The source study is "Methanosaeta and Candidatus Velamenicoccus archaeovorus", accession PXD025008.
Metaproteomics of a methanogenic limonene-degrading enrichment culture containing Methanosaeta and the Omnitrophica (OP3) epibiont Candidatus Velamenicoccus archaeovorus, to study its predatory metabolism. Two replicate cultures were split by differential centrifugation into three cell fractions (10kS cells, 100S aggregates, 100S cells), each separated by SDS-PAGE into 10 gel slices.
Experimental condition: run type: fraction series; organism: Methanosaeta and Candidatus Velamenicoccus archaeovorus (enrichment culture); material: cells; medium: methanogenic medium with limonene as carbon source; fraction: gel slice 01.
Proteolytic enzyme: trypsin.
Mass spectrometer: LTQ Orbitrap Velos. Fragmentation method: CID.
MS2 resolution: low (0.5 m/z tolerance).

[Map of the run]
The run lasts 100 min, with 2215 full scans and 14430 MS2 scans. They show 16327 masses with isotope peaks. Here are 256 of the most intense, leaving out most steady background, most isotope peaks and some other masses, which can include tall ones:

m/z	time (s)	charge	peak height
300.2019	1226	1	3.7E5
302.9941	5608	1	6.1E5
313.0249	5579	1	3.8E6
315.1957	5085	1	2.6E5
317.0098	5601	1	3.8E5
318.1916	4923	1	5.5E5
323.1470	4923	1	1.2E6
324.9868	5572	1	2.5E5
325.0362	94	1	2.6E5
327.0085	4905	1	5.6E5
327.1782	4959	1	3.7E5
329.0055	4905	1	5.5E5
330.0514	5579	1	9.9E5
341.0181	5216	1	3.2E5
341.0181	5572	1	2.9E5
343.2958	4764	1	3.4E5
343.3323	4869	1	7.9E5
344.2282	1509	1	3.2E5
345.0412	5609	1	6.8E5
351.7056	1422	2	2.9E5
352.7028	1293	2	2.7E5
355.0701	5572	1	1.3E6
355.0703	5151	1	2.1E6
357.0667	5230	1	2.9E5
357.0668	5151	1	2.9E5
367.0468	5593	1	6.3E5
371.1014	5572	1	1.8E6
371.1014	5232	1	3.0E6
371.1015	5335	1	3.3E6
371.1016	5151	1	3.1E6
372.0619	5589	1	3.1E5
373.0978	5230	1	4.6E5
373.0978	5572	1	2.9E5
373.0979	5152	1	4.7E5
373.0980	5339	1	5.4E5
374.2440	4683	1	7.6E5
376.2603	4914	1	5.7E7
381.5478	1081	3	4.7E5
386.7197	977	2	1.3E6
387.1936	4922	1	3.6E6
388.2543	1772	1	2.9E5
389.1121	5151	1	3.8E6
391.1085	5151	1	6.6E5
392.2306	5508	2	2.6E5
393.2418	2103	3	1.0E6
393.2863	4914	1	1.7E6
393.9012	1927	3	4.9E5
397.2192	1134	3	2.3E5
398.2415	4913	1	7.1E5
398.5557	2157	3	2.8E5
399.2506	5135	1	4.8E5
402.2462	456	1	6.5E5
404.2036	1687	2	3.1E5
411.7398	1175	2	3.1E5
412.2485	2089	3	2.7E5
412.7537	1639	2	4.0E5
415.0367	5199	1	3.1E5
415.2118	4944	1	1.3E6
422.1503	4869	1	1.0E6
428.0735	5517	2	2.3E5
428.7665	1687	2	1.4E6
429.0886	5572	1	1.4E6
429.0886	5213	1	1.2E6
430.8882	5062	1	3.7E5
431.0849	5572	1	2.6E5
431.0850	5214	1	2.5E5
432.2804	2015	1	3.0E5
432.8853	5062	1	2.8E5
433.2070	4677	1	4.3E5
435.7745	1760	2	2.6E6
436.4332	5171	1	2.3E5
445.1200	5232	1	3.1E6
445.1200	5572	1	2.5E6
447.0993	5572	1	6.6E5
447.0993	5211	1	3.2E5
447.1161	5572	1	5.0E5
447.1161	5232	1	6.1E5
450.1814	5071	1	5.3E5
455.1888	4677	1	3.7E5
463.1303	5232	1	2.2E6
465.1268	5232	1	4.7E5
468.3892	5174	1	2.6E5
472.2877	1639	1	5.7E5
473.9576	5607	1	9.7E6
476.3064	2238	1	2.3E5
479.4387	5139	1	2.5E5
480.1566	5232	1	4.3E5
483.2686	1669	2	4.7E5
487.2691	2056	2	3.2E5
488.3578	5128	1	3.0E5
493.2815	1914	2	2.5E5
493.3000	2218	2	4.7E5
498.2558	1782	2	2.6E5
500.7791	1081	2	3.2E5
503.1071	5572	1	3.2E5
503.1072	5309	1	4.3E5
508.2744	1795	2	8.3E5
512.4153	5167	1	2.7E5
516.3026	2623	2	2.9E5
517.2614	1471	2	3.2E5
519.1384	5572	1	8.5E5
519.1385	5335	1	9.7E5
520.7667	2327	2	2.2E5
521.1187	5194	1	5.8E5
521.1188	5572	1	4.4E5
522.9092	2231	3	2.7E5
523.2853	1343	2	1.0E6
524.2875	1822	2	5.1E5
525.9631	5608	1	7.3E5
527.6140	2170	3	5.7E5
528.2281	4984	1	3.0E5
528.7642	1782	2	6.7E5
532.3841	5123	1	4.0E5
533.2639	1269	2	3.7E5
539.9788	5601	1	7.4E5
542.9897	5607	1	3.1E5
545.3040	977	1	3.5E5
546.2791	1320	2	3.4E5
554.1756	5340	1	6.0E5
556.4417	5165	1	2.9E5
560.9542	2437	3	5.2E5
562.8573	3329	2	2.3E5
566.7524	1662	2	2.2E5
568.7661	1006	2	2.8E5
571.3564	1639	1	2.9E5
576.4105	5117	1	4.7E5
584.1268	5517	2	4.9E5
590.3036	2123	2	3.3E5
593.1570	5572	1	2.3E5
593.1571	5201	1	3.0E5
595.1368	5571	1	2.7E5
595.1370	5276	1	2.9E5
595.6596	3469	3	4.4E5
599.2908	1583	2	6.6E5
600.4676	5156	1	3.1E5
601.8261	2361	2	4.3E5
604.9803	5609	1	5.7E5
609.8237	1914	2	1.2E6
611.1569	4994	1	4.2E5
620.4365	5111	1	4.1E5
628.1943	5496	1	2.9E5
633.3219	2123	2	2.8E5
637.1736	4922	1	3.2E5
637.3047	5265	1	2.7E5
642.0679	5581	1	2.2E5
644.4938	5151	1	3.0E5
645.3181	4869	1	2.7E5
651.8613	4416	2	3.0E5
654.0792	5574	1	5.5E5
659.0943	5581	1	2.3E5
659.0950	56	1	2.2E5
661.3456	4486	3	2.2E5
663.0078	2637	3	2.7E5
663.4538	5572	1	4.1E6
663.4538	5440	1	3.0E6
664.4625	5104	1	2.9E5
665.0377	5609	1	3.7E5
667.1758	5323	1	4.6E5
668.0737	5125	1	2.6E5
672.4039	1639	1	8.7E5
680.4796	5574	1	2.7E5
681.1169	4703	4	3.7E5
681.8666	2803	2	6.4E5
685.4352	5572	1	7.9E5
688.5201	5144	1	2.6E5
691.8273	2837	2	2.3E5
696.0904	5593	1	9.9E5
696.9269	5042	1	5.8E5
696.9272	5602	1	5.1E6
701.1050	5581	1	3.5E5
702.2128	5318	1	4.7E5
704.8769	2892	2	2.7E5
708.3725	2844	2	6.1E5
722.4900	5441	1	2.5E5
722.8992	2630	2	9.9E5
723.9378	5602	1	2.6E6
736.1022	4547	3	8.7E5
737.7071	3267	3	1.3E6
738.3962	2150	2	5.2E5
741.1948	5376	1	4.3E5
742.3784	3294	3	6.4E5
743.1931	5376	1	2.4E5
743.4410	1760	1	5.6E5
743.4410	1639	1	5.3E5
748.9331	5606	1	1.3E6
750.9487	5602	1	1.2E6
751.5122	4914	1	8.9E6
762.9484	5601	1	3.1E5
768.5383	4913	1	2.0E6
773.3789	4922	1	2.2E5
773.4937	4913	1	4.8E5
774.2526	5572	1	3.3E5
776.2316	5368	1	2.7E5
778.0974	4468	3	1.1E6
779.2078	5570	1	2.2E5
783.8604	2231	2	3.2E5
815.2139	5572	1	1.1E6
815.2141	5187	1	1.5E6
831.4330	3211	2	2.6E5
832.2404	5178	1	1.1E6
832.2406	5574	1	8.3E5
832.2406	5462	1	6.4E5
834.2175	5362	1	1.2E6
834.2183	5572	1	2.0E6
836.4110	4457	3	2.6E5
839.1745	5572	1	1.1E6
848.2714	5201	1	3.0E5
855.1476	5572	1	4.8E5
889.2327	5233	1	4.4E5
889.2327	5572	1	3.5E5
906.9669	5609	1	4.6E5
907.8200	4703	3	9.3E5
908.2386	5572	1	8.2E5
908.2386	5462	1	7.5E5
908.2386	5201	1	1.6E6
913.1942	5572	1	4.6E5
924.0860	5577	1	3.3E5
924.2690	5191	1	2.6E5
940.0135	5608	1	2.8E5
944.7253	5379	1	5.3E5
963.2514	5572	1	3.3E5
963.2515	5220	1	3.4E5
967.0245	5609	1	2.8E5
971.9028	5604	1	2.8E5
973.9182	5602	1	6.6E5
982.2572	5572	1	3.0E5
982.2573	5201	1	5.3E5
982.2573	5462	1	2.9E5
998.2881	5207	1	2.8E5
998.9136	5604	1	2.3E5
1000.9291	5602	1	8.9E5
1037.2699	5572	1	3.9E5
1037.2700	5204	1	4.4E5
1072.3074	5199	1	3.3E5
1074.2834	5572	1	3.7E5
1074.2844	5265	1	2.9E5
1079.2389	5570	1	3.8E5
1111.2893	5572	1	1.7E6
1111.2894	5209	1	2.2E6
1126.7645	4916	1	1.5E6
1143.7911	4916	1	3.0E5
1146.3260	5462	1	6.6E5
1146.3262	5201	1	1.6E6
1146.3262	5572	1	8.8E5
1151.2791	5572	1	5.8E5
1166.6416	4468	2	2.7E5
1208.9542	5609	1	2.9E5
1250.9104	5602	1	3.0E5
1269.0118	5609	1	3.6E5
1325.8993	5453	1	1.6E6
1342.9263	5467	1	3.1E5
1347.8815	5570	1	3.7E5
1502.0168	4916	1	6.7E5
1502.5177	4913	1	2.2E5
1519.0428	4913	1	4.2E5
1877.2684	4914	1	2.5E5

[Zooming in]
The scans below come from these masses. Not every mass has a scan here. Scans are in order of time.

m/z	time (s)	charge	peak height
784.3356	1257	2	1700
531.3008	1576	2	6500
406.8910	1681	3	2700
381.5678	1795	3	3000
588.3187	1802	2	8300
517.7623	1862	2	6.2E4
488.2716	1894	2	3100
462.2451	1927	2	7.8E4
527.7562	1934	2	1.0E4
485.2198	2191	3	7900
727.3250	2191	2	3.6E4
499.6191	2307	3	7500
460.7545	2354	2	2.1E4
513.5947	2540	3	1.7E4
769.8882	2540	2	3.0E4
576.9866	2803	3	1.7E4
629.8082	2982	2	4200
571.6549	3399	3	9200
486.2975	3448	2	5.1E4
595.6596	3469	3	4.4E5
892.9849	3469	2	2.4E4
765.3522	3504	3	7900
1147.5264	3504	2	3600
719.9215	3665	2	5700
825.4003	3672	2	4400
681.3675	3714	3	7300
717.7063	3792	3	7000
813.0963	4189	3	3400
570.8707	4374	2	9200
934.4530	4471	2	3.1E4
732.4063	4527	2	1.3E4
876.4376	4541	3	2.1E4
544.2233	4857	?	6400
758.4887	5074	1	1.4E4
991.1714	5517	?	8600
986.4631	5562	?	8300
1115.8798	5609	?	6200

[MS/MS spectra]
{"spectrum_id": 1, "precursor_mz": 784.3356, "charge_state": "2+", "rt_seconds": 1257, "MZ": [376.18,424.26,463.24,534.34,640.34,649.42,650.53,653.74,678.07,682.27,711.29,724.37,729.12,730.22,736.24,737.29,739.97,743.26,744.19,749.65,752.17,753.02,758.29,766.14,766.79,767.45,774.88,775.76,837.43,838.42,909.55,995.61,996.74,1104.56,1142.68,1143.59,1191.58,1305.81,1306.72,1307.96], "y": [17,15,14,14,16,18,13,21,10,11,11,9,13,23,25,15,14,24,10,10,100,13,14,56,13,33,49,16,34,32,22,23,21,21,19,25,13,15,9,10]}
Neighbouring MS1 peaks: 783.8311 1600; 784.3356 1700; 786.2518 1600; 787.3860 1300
Rank 1: none found

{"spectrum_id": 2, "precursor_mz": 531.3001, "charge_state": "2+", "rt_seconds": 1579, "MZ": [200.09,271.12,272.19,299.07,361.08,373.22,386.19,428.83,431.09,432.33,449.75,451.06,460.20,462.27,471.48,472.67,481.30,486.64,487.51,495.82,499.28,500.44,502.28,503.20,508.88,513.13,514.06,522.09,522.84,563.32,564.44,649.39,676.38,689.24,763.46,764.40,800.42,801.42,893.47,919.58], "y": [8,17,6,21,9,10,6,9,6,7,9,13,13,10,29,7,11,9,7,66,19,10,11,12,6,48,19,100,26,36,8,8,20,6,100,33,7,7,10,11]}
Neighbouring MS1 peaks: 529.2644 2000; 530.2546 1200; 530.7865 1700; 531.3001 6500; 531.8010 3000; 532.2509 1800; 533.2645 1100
Rank 1: AAGVSITTVSR
Conf.: 99%
Peak identities:
361.08: y3
462.27: y4
563.32: y5
676.38: y6
763.46: y7
919.58: y9
460.20: y9 2+
495.82: y10 2+
200.09: b3
299.07: b4
386.19: b5
499.28: b6
800.42: b9
373.22: y7-H2O 2+
481.30: b6-H2O
271.12: a4
522.09: parent-H2O 2+
564.44: y5 isotope
764.40: y7 isotope

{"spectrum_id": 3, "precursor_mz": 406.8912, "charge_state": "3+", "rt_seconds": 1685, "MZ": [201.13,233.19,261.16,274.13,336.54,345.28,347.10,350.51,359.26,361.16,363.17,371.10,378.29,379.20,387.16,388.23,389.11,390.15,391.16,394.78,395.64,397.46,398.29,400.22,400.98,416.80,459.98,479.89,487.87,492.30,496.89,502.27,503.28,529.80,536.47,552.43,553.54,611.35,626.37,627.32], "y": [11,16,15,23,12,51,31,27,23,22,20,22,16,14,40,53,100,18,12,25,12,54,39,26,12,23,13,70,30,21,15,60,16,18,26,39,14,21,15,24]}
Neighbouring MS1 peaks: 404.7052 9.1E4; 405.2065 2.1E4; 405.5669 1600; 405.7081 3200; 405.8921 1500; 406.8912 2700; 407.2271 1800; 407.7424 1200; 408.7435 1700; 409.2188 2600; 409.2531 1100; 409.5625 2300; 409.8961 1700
Rank 1: FIRDNADLVR
Conf.: 99%
Peak identities:
274.13: y2
387.16: y3
502.27: y4
479.89: y8 2+
536.47: y9 2+
261.16: b2
359.26: b6 2+
416.80: b7 2+
233.19: a2
389.11: a3
503.28: y4 isotope

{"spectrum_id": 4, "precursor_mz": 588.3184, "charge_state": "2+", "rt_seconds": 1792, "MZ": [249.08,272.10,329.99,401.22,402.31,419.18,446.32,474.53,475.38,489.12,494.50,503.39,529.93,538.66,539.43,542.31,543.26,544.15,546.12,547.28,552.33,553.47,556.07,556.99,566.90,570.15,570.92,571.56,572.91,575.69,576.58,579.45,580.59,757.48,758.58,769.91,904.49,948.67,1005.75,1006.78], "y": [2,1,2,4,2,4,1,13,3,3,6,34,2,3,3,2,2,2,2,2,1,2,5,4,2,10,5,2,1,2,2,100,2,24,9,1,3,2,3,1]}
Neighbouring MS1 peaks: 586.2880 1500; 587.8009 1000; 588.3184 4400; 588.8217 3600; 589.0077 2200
Rank 1: VATM(+15.99)PTILGEK
Conf.: 95%
Peak identities:
757.48: y7
904.49: y8
503.39: y9 2+
538.66: y10 2+
419.18: b4
529.93: y10-H2O 2+
401.22: b4-H2O
579.45: parent-H2O 2+
402.31: b4-H2O isotope
758.58: y7 isotope

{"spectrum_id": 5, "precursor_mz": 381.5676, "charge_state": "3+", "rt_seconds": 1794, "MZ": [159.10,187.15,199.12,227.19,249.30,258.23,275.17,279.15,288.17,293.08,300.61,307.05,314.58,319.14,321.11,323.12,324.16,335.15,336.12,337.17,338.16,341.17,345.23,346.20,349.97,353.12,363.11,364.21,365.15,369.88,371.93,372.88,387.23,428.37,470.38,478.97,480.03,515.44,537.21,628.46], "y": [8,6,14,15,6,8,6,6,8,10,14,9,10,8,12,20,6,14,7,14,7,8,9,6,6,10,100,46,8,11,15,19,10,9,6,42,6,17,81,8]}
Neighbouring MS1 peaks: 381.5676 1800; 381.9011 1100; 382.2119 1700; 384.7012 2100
Rank 1: SVKEIAQVIR
Conf.: 98%
Peak identities:
288.17: y2
387.23: y3
515.44: y4
258.23: y4 2+
478.97: y8 2+
187.15: b2
279.15: b5 2+
628.46: b6
314.58: b6 2+
428.37: b8 2+
369.88: b7-H2O 2+
159.10: a2

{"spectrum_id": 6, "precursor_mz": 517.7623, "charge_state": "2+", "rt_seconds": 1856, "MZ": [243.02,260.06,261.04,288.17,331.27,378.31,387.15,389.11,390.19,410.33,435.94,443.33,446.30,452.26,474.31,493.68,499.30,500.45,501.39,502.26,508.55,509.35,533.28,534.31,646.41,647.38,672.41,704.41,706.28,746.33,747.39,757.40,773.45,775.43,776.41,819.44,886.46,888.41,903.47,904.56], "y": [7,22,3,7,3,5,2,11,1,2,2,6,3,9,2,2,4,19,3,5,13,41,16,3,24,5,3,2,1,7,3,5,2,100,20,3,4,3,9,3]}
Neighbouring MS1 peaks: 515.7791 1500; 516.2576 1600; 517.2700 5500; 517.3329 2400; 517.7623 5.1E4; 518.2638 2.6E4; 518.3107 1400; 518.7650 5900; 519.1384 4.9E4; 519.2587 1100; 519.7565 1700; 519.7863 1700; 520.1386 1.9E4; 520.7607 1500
Rank 1: MQQ(+0.98)ISDAIK
Conf.: 95%
Peak identities:
331.27: y3
446.30: y4
533.28: y5
646.41: y6
775.43: y7
903.47: y8
452.26: y8 2+
260.06: b2
389.11: b3
502.26: b4
888.41: b8
886.46: y8-NH3
243.02: b2-NH3
508.55: parent-H2O 2+
390.19: b3 isotope
534.31: y5 isotope
647.38: y6 isotope
776.41: y7 isotope
904.56: y8 isotope

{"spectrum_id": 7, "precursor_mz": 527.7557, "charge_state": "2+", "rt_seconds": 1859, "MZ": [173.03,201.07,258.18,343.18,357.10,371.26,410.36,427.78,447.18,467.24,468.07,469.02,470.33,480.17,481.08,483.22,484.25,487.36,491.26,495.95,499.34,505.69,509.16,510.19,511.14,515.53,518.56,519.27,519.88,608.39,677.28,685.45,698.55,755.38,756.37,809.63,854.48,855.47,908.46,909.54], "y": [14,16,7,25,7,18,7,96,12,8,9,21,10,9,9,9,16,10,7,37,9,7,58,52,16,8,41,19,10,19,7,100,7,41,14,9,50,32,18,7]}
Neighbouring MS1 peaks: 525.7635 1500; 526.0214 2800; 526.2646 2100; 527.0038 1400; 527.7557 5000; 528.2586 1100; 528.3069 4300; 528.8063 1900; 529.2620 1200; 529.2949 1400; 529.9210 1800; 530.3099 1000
Rank 1: SIVM(+15.99)QWM(+15.99)K
Conf.: 98%
Peak identities:
480.17: y3
608.39: y4
755.38: y5
854.48: y6
427.78: y6 2+
484.25: y7 2+
201.07: b2
447.18: b4
908.46: b7
518.56: parent-H2O 2+
756.37: y5 isotope
855.47: y6 isotope
909.54: b7 isotope

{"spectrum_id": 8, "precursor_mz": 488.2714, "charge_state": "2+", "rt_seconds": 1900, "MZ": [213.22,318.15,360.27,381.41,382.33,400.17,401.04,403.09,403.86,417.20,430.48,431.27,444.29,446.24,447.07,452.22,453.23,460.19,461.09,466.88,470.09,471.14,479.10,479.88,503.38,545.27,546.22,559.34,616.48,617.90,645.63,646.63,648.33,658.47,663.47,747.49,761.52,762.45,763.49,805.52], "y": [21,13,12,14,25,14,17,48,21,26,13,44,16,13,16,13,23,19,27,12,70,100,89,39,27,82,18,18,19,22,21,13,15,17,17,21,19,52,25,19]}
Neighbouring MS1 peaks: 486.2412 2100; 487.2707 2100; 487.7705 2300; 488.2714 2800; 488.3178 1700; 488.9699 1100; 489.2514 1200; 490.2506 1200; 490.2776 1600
Rank 1: VAFLGAGGGAR
Conf.: 98%
Peak identities:
360.27: y4
417.20: y5
545.27: y7
658.47: y8
805.52: y9
403.09: y9 2+
318.15: b3
431.27: b4
559.34: b6
616.48: b7
400.17: y5-NH3
479.10: parent-H2O 2+
546.22: y7 isotope

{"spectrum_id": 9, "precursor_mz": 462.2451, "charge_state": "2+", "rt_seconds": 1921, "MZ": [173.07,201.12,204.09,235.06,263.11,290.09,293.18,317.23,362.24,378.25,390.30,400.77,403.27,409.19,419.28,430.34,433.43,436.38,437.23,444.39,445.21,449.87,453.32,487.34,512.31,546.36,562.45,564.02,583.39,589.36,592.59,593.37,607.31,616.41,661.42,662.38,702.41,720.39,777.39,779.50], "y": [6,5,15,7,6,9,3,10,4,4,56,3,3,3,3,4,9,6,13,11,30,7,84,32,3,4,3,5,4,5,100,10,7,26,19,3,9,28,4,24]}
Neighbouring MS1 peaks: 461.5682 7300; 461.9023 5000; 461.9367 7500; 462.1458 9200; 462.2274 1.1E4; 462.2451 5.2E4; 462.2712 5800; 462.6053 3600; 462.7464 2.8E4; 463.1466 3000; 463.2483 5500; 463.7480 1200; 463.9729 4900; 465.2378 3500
Rank 1: GSYEGLIGK
Conf.: 99%
Peak identities:
204.09: y2
317.23: y3
430.34: y4
487.34: y5
616.41: y6
779.50: y7
390.30: y7 2+
437.23: b4
607.31: b6
720.39: b7
777.39: b8
290.09: b3-H2O
419.28: b4-H2O
589.36: b6-H2O
702.41: b7-H2O
409.19: a4
453.32: parent-H2O 2+

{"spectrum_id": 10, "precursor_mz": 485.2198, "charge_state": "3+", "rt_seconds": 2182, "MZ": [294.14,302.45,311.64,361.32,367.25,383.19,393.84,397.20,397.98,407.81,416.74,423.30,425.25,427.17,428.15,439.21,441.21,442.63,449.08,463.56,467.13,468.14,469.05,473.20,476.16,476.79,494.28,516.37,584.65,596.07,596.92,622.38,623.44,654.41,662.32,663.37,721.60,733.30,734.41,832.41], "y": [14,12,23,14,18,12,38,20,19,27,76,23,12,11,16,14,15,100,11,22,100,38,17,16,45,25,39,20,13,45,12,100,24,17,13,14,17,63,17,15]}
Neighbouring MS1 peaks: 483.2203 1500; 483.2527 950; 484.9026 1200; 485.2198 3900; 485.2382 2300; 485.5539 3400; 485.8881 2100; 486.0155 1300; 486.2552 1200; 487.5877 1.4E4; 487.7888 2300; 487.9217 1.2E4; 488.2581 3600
Rank 1: SGEDSADAVQAEFK
Conf.: 99%
Peak identities:
294.14: y2
423.30: y3
494.28: y4
622.38: y5
476.16: b5
662.32: b7
733.30: b8
367.25: b8 2+
832.41: b9
416.74: b9 2+
516.37: b11 2+
654.41: b13 2+
407.81: b9-H2O 2+
623.44: y5 isotope
734.41: b8 isotope

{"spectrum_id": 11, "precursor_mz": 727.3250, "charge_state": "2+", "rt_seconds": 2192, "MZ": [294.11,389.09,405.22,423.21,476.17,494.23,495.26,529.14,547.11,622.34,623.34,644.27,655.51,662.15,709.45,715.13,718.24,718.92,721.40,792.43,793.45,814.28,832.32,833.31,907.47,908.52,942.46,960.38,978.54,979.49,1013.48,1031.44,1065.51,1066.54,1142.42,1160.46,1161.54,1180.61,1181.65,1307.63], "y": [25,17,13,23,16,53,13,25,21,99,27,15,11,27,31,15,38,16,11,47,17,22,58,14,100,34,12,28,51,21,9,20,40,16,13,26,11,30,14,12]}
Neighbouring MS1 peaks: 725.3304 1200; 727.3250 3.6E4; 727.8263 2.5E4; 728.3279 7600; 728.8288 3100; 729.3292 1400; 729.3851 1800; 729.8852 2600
The same neutral mass as scan 10, at another charge and at about the same time. Shared peaks include scan 10's b5, b7, b9, y2, y3, y4 and y5.
Rank 1: SGEDSADAVQAEFK
Conf.: 99%
Peak identities:
294.11: y2
423.21: y3
494.23: y4
622.34: y5
721.40: y6
792.43: y7
907.47: y8
978.54: y9
1065.51: y10
1180.61: y11
655.51: y12 2+
389.09: b4
476.17: b5
547.11: b6
662.15: b7
832.32: b9
960.38: b10
1031.44: b11
1160.46: b12
1307.63: b13
405.22: y3-H2O
529.14: b6-H2O
644.27: b7-H2O
814.28: b9-H2O
942.46: b10-H2O
1013.48: b11-H2O
1142.42: b12-H2O
718.24: parent-H2O 2+
495.26: y4 isotope
623.34: y5 isotope
793.45: y7 isotope
833.31: b9 isotope
908.52: y8 isotope
979.49: y9 isotope
1066.54: y10 isotope
1161.54: b12 isotope
1181.65: y11 isotope

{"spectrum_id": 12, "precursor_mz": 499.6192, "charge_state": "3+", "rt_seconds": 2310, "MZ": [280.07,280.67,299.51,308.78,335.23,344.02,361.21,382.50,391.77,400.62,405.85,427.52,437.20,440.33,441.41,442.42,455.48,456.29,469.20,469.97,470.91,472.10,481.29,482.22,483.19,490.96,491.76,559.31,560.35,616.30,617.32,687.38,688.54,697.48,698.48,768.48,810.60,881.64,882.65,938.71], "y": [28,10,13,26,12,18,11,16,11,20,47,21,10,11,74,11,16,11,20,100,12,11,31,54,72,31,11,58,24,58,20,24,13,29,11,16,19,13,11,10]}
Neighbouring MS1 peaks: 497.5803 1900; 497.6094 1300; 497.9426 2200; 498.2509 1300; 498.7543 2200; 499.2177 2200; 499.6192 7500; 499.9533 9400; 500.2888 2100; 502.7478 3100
Rank 1: LGAKDVILAGPTGER
Conf.: 90%
Peak identities:
361.21: y3
559.31: y5
616.30: y6
308.78: y6 2+
687.38: y7
400.62: y8 2+
697.48: b7
810.60: b8
405.85: b8 2+
881.64: b9
441.41: b9 2+
938.71: b10
469.97: b10 2+
335.23: y7-H2O 2+
391.77: y8-H2O 2+
560.35: y5 isotope
617.32: y6 isotope
688.54: y7 isotope
698.48: b7 isotope

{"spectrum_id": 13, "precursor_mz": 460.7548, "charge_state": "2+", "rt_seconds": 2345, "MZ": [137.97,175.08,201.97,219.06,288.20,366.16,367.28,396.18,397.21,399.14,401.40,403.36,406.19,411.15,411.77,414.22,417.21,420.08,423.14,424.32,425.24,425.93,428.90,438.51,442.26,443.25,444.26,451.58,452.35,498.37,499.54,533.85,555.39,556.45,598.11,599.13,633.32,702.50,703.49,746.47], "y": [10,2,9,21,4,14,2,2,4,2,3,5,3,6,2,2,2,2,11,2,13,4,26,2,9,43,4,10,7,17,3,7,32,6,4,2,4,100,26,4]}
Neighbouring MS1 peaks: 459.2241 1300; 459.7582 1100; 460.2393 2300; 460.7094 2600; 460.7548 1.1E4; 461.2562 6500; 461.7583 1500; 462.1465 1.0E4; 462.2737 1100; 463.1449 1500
Rank 1: AM(+15.99)FGPILR
Conf.: 99%
Peak identities:
175.08: y1
288.20: y2
401.40: y3
498.37: y4
555.39: y5
702.50: y6
425.24: y7 2+
219.06: b2
366.16: b3
423.14: b4
633.32: b6
746.47: b7
406.19: b4-NH3
451.58: parent-H2O 2+
367.28: b3 isotope
424.32: b4 isotope
499.54: y4 isotope
556.45: y5 isotope
703.49: y6 isotope

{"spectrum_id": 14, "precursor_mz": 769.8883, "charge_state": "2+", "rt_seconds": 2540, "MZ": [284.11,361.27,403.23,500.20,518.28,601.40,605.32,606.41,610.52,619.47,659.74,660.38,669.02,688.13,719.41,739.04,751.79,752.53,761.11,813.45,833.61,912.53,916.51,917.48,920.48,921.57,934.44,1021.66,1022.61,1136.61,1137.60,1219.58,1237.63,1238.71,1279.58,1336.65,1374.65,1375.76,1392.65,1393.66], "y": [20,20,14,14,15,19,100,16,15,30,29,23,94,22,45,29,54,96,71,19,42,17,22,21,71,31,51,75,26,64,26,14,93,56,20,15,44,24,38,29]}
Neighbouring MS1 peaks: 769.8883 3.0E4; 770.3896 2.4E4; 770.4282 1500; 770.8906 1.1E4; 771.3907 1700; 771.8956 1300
Rank 1: TTVTDTSNNPFTIK
Conf.: 99%
Peak identities:
361.27: y3
605.32: y5
719.41: y6
833.61: y7
920.48: y8
1021.66: y9
1136.61: y10
1237.63: y11
1336.65: y12
669.02: y12 2+
403.23: b4
518.28: b5
934.44: b9
1279.58: b12
1392.65: b13
1219.58: y11-H2O
610.52: y11-H2O 2+
284.11: b3-H2O
500.20: b5-H2O
601.40: b6-H2O
916.51: b9-H2O
1374.65: b13-H2O
619.47: y11 2+ or b6
761.11: parent-H2O 2+
606.41: y5 isotope
921.57: y8 isotope
1022.61: y9 isotope
1137.60: y10 isotope
1238.71: y11 isotope
1375.76: b13-H2O isotope
1393.66: b13 isotope

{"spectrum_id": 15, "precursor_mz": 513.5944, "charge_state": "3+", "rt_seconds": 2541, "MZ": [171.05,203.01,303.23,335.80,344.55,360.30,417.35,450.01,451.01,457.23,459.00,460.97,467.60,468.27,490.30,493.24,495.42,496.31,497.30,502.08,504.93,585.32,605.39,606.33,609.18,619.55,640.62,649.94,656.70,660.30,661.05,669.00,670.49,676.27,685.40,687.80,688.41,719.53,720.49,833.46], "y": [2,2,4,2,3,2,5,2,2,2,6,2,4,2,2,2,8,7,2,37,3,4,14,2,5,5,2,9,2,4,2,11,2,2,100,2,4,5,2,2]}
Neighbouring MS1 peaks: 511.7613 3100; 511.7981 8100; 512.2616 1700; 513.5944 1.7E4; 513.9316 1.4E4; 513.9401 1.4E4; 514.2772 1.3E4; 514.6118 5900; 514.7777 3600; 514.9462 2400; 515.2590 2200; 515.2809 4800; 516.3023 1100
The same neutral mass as scan 14, in a different charge state and at about the same time. The peaks in common include scan 14's y5, y7 and y12 2+.
Rank 1: TTVTDTSNNPFTIK
Conf.: 90%
Peak identities:
605.39: y5
303.23: y5 2+
833.46: y7
417.35: y7 2+
669.00: y12 2+
606.33: y5 isotope

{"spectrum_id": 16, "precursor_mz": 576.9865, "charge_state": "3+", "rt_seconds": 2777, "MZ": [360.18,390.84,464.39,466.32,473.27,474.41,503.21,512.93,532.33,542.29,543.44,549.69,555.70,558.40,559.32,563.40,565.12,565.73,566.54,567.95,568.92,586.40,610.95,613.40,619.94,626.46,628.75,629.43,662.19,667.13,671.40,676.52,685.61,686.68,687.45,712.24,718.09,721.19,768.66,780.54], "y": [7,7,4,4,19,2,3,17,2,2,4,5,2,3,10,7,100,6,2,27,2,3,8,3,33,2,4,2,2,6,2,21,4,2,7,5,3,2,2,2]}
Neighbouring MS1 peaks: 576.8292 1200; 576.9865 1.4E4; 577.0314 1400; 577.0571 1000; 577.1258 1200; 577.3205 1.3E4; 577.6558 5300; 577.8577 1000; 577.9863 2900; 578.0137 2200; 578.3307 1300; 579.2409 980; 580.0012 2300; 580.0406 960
Rank 1: YIHVIATPM(+15.99)TLIANR
Conf.: 99%
Peak identities:
360.18: y3
473.27: y4
586.40: y5
687.45: y6
466.32: y8 2+
626.46: b5
512.93: b9-H2O 2+
619.94: b11-H2O 2+
676.52: b12-H2O 2+
474.41: y4 isotope

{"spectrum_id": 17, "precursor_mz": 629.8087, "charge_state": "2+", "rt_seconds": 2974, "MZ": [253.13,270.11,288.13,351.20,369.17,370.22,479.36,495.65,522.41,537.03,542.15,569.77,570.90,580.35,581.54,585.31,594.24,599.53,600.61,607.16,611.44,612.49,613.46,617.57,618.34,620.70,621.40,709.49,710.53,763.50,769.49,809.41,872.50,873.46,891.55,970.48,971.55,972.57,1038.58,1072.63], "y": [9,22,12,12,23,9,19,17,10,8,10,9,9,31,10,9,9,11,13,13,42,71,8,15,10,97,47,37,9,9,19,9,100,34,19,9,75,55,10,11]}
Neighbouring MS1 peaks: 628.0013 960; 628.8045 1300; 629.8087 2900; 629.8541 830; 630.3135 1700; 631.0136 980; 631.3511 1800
Rank 1: WTVYETGAFGK
Conf.: 99%
Peak identities:
351.20: y3
479.36: y5
580.35: y6
709.49: y7
872.50: y8
971.55: y9
1072.63: y10
537.03: y10 2+
288.13: b2
270.11: b2-H2O
369.17: b3-H2O
522.41: a4
809.41: a7
620.70: parent-H2O 2+
581.54: y6 isotope
710.53: y7 isotope
873.46: y8 isotope
972.57: y9 isotope

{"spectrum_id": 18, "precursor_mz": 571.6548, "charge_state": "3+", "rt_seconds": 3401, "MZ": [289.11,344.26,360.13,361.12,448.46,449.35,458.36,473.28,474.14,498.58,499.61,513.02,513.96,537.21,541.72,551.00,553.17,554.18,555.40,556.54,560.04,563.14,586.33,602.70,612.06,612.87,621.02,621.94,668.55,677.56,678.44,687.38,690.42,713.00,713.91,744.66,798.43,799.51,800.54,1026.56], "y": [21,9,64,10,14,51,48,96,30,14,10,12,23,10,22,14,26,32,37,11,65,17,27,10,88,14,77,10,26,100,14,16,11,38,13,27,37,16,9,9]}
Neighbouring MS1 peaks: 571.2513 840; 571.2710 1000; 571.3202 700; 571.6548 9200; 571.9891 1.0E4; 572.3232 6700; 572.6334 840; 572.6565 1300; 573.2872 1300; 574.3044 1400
Against scan 16, the neutral mass is about 16.00 Da lighter. Recurring here: scan 16's y3, y4, y5 and y6. Shifted by that mass, divided by the ion's charge: that scan's y8 2+ to 458.36.
Rank 1: YIHVIATPMTLIANR
Conf.: 99%
Peak identities:
289.11: y2
360.13: y3
473.28: y4
586.33: y5
687.38: y6
344.26: y6 2+
458.36: y8 2+
798.43: b7
448.46: b8 2+
1026.56: b9
513.96: b9 2+
621.02: b11 2+
677.56: b12 2+
713.00: b13 2+
555.40: b10-H2O 2+
612.06: b11-H2O 2+
668.55: b12-H2O 2+
361.12: y3 isotope
474.14: y4 isotope
799.51: b7 isotope

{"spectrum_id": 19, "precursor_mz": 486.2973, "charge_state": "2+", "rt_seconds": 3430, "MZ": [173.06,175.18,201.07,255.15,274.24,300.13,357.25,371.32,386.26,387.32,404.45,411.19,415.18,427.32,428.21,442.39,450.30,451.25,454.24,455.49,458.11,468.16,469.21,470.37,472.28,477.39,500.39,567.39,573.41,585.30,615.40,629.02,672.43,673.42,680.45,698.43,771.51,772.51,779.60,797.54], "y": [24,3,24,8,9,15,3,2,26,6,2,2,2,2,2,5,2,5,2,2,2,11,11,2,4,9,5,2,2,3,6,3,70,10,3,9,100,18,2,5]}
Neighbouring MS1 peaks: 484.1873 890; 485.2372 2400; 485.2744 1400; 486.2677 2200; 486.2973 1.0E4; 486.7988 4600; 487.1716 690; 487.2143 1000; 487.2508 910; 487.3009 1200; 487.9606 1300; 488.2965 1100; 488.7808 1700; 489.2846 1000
Rank 1: SLVGDLLVR
Conf.: 99%
Peak identities:
175.18: y1
274.24: y2
387.32: y3
500.39: y4
615.40: y5
672.43: y6
771.51: y7
386.26: y7 2+
201.07: b2
300.13: b3
357.25: b4
472.28: b5
585.30: b6
698.43: b7
797.54: b8
454.24: b5-H2O
567.39: b6-H2O
680.45: b7-H2O
779.60: b8-H2O
173.06: a2
477.39: parent-H2O 2+
673.42: y6 isotope
772.51: y7 isotope

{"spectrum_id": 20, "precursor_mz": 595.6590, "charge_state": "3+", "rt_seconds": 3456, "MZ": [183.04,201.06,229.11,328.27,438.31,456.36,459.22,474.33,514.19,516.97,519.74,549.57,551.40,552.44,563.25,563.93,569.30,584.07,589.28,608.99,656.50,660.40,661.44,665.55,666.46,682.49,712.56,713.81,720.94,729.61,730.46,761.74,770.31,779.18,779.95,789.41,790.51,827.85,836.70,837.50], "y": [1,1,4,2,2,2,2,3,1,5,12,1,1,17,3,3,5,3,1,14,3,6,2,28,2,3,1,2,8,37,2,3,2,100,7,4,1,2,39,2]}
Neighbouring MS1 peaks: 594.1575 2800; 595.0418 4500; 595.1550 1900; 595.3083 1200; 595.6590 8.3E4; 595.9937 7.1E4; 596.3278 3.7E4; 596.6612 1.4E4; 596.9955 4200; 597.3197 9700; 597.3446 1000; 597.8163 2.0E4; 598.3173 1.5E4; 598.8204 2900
Rank 1: LDVQLIADKEADDLVK
Conf.: 99%
Peak identities:
474.33: y4
660.40: y6
789.41: y7
516.97: y9 2+
552.44: y10 2+
608.99: y11 2+
665.55: y12 2+
729.61: y13 2+
779.18: y14 2+
519.74: y14 3+
836.70: y15 2+
229.11: b2
569.30: b5
682.49: b6
563.25: b10 2+
661.44: y6 isotope
790.51: y7 isotope

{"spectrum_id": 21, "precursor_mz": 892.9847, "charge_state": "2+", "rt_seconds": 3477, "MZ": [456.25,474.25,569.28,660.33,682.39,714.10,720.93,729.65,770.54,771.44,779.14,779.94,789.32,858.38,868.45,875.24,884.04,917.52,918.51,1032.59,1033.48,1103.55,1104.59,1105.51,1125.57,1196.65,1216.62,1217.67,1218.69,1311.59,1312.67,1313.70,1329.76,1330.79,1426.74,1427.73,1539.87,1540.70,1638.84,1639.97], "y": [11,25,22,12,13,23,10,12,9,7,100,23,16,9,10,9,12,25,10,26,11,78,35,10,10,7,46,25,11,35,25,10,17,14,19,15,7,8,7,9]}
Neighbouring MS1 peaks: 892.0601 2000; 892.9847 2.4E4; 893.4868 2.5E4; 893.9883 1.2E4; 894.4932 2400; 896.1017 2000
Same neutral mass as scan 20, in a different charge state and at about the same time. The peaks in common include that scan's b5, b6, y4, y6, y7, y13 2+ and y14 2+.
Rank 1: LDVQLIADKEADDLVK
Conf.: 99%
Peak identities:
474.25: y4
660.33: y6
789.32: y7
917.52: y8
1032.59: y9
1103.55: y10
1216.62: y11
1329.76: y12
729.65: y13 2+
779.14: y14 2+
456.25: b4
569.28: b5
682.39: b6
868.45: b8
1125.57: b10
1196.65: b11
1311.59: b12
1426.74: b13
714.10: b13 2+
1638.84: b15
884.04: parent-H2O 2+
918.51: y8 isotope
1033.48: y9 isotope
1104.59: y10 isotope
1217.67: y11 isotope
1330.79: y12 isotope
1427.73: b13 isotope

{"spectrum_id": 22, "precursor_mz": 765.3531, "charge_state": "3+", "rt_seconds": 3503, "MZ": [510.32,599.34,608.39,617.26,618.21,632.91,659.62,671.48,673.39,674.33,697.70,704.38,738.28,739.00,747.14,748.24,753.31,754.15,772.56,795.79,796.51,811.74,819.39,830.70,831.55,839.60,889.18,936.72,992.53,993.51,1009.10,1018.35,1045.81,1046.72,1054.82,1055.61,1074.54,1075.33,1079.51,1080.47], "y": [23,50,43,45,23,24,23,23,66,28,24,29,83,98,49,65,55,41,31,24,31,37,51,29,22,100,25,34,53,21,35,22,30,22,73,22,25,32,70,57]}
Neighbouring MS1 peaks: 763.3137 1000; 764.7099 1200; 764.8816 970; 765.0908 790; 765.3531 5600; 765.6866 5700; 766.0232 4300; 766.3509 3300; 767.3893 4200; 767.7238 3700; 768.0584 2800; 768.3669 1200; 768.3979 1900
Rank 1: SVTDDVSDPNNASGYVYSYIK
Conf.: 99%
Peak identities:
510.32: y4
673.39: y5
772.56: y6
992.53: y8
1079.51: y9
632.91: y11 2+
738.28: y13 2+
795.79: y14 2+
839.60: y15 2+
889.18: y16 2+
1054.82: y19 2+
617.26: b6
704.38: b7
819.39: b8
608.39: b12 2+
811.74: b16 2+
936.72: b18 2+
1018.35: b19 2+
1074.54: b20 2+
671.48: b14-H2O 2+
1009.10: b19-H2O 2+
599.34: b6-H2O or b12-H2O 2+
618.21: b6 isotope
674.33: y5 isotope
993.51: y8 isotope
1080.47: y9 isotope

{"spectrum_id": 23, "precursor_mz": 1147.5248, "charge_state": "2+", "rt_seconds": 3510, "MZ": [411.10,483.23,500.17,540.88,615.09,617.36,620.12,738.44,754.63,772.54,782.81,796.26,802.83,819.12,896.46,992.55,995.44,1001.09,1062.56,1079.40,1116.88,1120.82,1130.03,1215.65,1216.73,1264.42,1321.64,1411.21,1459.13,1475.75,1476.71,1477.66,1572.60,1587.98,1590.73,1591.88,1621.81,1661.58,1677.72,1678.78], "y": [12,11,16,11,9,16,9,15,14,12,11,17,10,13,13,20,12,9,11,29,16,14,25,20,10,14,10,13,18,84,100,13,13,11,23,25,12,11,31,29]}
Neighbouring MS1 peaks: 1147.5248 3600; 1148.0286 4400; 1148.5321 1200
The same neutral mass as scan 22, in a different charge state and at about the same time. Recurring here: that scan's b6, b8, y6, y8, y9, y13 2+ and y14 2+.
Rank 1: SVTDDVSDPNNASGYVYSYIK
Conf.: 90%
Peak identities:
772.54: y6
992.55: y8
1079.40: y9
1264.42: y11
1475.75: y13
738.44: y13 2+
1590.73: y14
796.26: y14 2+
1677.72: y15
617.36: b6
819.12: b8
1215.65: b12
1621.81: b16
1062.56: y9-NH3
500.17: b5-H2O
1216.73: b12 isotope
1591.88: y14 isotope
1678.78: y15 isotope

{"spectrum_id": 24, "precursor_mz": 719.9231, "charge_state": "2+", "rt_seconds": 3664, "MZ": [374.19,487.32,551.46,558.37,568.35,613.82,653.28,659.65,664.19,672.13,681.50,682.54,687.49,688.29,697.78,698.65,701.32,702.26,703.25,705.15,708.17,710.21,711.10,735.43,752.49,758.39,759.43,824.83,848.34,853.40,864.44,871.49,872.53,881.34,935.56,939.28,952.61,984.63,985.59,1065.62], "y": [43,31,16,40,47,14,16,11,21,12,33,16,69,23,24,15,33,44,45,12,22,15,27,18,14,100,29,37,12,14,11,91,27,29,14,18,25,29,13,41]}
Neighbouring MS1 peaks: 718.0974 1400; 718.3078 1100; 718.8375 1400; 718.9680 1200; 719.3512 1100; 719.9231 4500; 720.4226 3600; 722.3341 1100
Rank 1: LVNQLLAEAIQAR
Conf.: 99%
Peak identities:
374.19: y3
487.32: y4
558.37: y5
687.49: y6
758.39: y7
871.49: y8
984.63: y9
613.82: y11 2+
568.35: b5
681.50: b6
752.49: b7
952.61: b9
1065.62: b10
551.46: b5-NH3
735.43: b7-NH3
864.44: b8-NH3
935.56: b9-NH3
711.10: parent-H2O 2+
682.54: b6 isotope
688.29: y6 isotope
759.43: y7 isotope
872.53: y8 isotope
985.59: y9 isotope

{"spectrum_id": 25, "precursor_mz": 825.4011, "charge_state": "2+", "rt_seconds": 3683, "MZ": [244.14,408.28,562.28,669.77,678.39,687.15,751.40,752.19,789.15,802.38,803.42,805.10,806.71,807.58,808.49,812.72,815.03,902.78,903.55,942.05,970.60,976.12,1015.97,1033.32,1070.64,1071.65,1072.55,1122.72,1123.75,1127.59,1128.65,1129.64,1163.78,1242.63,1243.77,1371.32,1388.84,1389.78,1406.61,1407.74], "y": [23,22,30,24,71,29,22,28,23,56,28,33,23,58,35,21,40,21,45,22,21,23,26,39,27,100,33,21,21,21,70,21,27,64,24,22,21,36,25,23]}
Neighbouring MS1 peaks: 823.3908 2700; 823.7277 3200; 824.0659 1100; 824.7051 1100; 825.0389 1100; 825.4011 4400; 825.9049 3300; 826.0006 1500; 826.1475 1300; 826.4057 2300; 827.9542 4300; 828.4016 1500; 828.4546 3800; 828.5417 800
Rank 1: FFLNGPATN(+0.98)GAWEPK
Conf.: 95%
Peak identities:
244.14: y2
687.15: y6
802.38: y7
903.55: y8
1071.65: y10
1128.65: y11
1242.63: y12
678.39: y13 2+
752.19: y14 2+
408.28: b3
1406.61: b13
562.28: b5-NH3
1388.84: b13-H2O
803.42: y7 isotope
1072.55: y10 isotope
1129.64: y11 isotope
1243.77: y12 isotope
1407.74: b13 isotope

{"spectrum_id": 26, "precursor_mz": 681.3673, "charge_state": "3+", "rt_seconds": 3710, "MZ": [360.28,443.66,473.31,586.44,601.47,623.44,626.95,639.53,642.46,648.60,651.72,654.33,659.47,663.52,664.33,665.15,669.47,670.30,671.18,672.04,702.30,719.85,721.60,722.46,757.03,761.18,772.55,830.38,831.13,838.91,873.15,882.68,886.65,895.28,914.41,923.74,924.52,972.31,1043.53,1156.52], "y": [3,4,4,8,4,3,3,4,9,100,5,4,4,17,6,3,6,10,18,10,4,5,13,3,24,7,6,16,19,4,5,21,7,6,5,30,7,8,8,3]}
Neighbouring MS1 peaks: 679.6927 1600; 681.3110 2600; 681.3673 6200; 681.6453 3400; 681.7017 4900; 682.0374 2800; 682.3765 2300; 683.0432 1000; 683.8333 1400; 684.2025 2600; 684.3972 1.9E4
Rank 1: VPGEFATPDEINSVILGKR
Conf.: 99%
Peak identities:
360.28: y3
473.31: y4
586.44: y5
772.55: y7
886.65: y8
671.18: y12 2+
721.60: y13 2+
757.03: y14 2+
830.38: y15 2+
895.28: y16 2+
923.74: y17 2+
972.31: y18 2+
648.60: y18 3+
601.47: b6
702.30: b7
914.41: b9
1043.53: b10
1156.52: b11
626.95: b12-H2O 2+
719.85: b14-H2O 2+

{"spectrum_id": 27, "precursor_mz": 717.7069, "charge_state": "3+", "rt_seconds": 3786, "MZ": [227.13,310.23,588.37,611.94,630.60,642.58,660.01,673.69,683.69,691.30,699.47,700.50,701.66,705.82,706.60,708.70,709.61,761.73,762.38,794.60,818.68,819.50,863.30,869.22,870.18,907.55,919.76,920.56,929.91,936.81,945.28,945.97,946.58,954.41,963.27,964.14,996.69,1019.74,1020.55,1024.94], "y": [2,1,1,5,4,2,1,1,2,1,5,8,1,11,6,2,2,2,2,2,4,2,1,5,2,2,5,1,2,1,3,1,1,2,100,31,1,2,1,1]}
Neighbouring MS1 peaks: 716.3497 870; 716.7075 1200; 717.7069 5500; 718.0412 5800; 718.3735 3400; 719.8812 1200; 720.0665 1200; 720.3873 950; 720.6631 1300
Rank 1: LISTTLDEEEIFQKLDEK
Conf.: 90%
Peak identities:
907.55: y7
761.73: y12 2+
818.68: y13 2+
869.22: y14 2+
919.76: y15 2+
963.27: y16 2+

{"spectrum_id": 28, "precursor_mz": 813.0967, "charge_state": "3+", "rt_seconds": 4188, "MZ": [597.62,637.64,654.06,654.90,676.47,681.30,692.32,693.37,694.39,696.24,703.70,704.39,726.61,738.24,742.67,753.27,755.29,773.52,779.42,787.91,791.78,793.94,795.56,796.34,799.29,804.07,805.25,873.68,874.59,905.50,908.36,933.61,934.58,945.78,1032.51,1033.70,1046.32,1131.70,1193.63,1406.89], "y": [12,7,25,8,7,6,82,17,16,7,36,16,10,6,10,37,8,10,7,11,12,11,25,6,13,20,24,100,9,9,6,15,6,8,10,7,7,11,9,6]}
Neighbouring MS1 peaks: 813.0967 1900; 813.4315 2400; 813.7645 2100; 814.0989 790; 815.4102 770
Rank 1: EPLIQIQGADQIVVQLPGM(+15.99)TDR
Conf.: 90%
Peak identities:
692.32: y6
805.25: y7
1032.51: y9
1131.70: y10
1193.63: b11
597.62: b11 2+
654.06: b12 2+
703.70: b13 2+
753.27: b14 2+
873.68: b16 2+
676.47: b6-H2O
933.61: b9-NH3 or y8
693.37: y6 isotope
1033.70: y9 isotope

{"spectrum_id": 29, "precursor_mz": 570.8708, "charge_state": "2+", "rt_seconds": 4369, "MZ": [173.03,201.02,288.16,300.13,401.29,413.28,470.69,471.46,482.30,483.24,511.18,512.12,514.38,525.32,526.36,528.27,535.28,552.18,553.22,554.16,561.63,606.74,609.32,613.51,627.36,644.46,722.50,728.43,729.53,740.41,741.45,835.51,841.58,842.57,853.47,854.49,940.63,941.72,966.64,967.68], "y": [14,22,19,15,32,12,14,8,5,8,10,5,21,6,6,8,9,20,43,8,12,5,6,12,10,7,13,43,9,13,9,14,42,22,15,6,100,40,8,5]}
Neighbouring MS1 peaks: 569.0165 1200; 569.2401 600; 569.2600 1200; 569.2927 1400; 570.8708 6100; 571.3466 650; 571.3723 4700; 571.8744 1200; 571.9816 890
Rank 1: TVVLDVLLLR
Conf.: 99%
Peak identities:
288.16: y2
401.29: y3
514.38: y4
613.51: y5
728.43: y6
841.58: y7
940.63: y8
201.02: b2
300.13: b3
413.28: b4
528.27: b5
627.36: b6
740.41: b7
853.47: b8
966.64: b9
609.32: b6-H2O
722.50: b7-H2O
835.51: b8-H2O
173.03: a2
729.53: y6 isotope
842.57: y7 isotope
854.49: b8 isotope
941.72: y8 isotope
967.68: b9 isotope

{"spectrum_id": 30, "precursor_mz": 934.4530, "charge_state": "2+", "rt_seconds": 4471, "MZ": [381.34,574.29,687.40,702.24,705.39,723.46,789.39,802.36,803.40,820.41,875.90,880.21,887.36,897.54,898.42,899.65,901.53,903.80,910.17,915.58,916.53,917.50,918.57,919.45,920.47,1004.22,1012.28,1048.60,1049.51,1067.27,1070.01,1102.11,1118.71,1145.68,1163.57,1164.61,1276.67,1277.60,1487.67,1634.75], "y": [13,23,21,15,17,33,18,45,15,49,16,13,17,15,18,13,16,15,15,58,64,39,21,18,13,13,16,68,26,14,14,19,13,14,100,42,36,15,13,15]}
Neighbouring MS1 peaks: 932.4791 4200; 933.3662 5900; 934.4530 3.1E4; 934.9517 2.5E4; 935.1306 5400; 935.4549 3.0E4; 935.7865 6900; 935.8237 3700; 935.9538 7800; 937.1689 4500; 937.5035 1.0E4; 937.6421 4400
Rank 1: SLDEFLDLPDDQVFSK
Conf.: 90%
Peak identities:
381.34: y3
723.46: y6
1048.60: y9
1163.57: y10
1276.67: y11
705.39: b6
820.41: b7
1487.67: b13
1634.75: b14
574.29: b5-H2O
687.40: b6-H2O
802.36: b7-H2O
915.58: b8-H2O
1145.68: b10 or y10-H2O
803.40: b7-H2O isotope
1049.51: y9 isotope
1164.61: y10 isotope
1277.60: y11 isotope

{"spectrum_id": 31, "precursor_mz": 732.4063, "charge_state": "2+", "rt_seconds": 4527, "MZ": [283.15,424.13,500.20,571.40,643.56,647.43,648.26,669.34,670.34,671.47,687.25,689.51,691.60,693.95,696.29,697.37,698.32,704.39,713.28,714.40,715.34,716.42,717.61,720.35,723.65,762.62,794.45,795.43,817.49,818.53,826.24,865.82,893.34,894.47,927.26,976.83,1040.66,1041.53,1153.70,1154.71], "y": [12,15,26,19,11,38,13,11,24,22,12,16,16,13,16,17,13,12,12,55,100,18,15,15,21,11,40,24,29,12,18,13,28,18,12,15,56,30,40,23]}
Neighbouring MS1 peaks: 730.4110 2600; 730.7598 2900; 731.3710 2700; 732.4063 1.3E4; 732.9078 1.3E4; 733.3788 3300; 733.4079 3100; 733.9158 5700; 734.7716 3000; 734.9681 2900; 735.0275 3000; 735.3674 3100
Rank 1: GPGVIFVFFPIDR
Conf.: 99%
Peak identities:
500.20: y4
647.43: y5
794.45: y6
893.34: y7
1040.66: y8
1153.70: y9
424.13: b5
571.40: b6
670.34: b7
817.49: b8
283.15: a4
723.65: parent-H2O 2+
648.26: y5 isotope
795.43: y6 isotope
818.53: b8 isotope
894.47: y7 isotope
1041.53: y8 isotope
1154.71: y9 isotope

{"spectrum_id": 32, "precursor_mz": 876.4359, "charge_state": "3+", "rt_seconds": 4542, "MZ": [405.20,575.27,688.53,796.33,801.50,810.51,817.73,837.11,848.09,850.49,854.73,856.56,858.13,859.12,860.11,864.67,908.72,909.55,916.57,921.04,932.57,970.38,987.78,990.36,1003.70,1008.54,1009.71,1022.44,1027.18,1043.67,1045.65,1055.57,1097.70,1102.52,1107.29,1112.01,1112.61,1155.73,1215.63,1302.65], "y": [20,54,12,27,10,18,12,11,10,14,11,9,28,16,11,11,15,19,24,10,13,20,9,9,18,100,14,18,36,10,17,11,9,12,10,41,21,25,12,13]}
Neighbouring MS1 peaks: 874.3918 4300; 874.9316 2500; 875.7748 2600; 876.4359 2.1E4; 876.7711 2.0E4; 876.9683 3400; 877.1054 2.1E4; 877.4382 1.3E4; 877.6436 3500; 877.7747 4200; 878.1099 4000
Rank 1: ASM(+15.99)YDLVLVGEEGLMSEVIGISGNK
Conf.: 90%
Peak identities:
405.20: y4
575.27: y6
688.53: y7
1003.70: y10
810.51: y16 2+
1022.44: y20 2+
796.33: b7
909.55: b8
1008.54: b9
856.56: b16 2+
921.04: b17 2+
970.38: b18 2+
1027.18: b19 2+
1055.57: b20 2+
1112.01: b21 2+
1155.73: b22 2+
916.57: y9 or y18 2+
1009.71: b9 isotope

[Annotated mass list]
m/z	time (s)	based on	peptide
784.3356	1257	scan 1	unlabelled
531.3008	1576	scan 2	AAGVSITTVSR
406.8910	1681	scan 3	FIRDNADLVR
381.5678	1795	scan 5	SVKEIAQVIR
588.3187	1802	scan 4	VATM(+15.99)PTILGEK
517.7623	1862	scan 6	MQQ(+0.98)ISDAIK
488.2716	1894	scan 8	VAFLGAGGGAR
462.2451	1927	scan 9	GSYEGLIGK
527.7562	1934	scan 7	SIVM(+15.99)QWM(+15.99)K
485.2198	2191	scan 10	SGEDSADAVQAEFK
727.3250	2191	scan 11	SGEDSADAVQAEFK
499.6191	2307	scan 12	LGAKDVILAGPTGER
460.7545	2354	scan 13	AM(+15.99)FGPILR
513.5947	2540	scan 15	TTVTDTSNNPFTIK
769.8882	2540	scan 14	TTVTDTSNNPFTIK
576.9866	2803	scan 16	YIHVIATPM(+15.99)TLIANR
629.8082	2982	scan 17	WTVYETGAFGK
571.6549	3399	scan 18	YIHVIATPMTLIANR
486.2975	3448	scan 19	SLVGDLLVR
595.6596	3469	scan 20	LDVQLIADKEADDLVK
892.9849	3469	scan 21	LDVQLIADKEADDLVK
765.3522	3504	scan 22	SVTDDVSDPNNASGYVYSYIK
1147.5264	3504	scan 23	SVTDDVSDPNNASGYVYSYIK
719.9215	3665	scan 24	LVNQLLAEAIQAR
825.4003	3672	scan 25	FFLNGPATN(+0.98)GAWEPK
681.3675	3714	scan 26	VPGEFATPDEINSVILGKR
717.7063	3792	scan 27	LISTTLDEEEIFQKLDEK
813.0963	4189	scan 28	EPLIQIQGADQIVVQLPGM(+15.99)TDR
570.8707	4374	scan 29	TVVLDVLLLR
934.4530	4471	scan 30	SLDEFLDLPDDQVFSK
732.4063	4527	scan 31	GPGVIFVFFPIDR
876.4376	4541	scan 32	ASM(+15.99)YDLVLVGEEGLMSEVIGISGNK
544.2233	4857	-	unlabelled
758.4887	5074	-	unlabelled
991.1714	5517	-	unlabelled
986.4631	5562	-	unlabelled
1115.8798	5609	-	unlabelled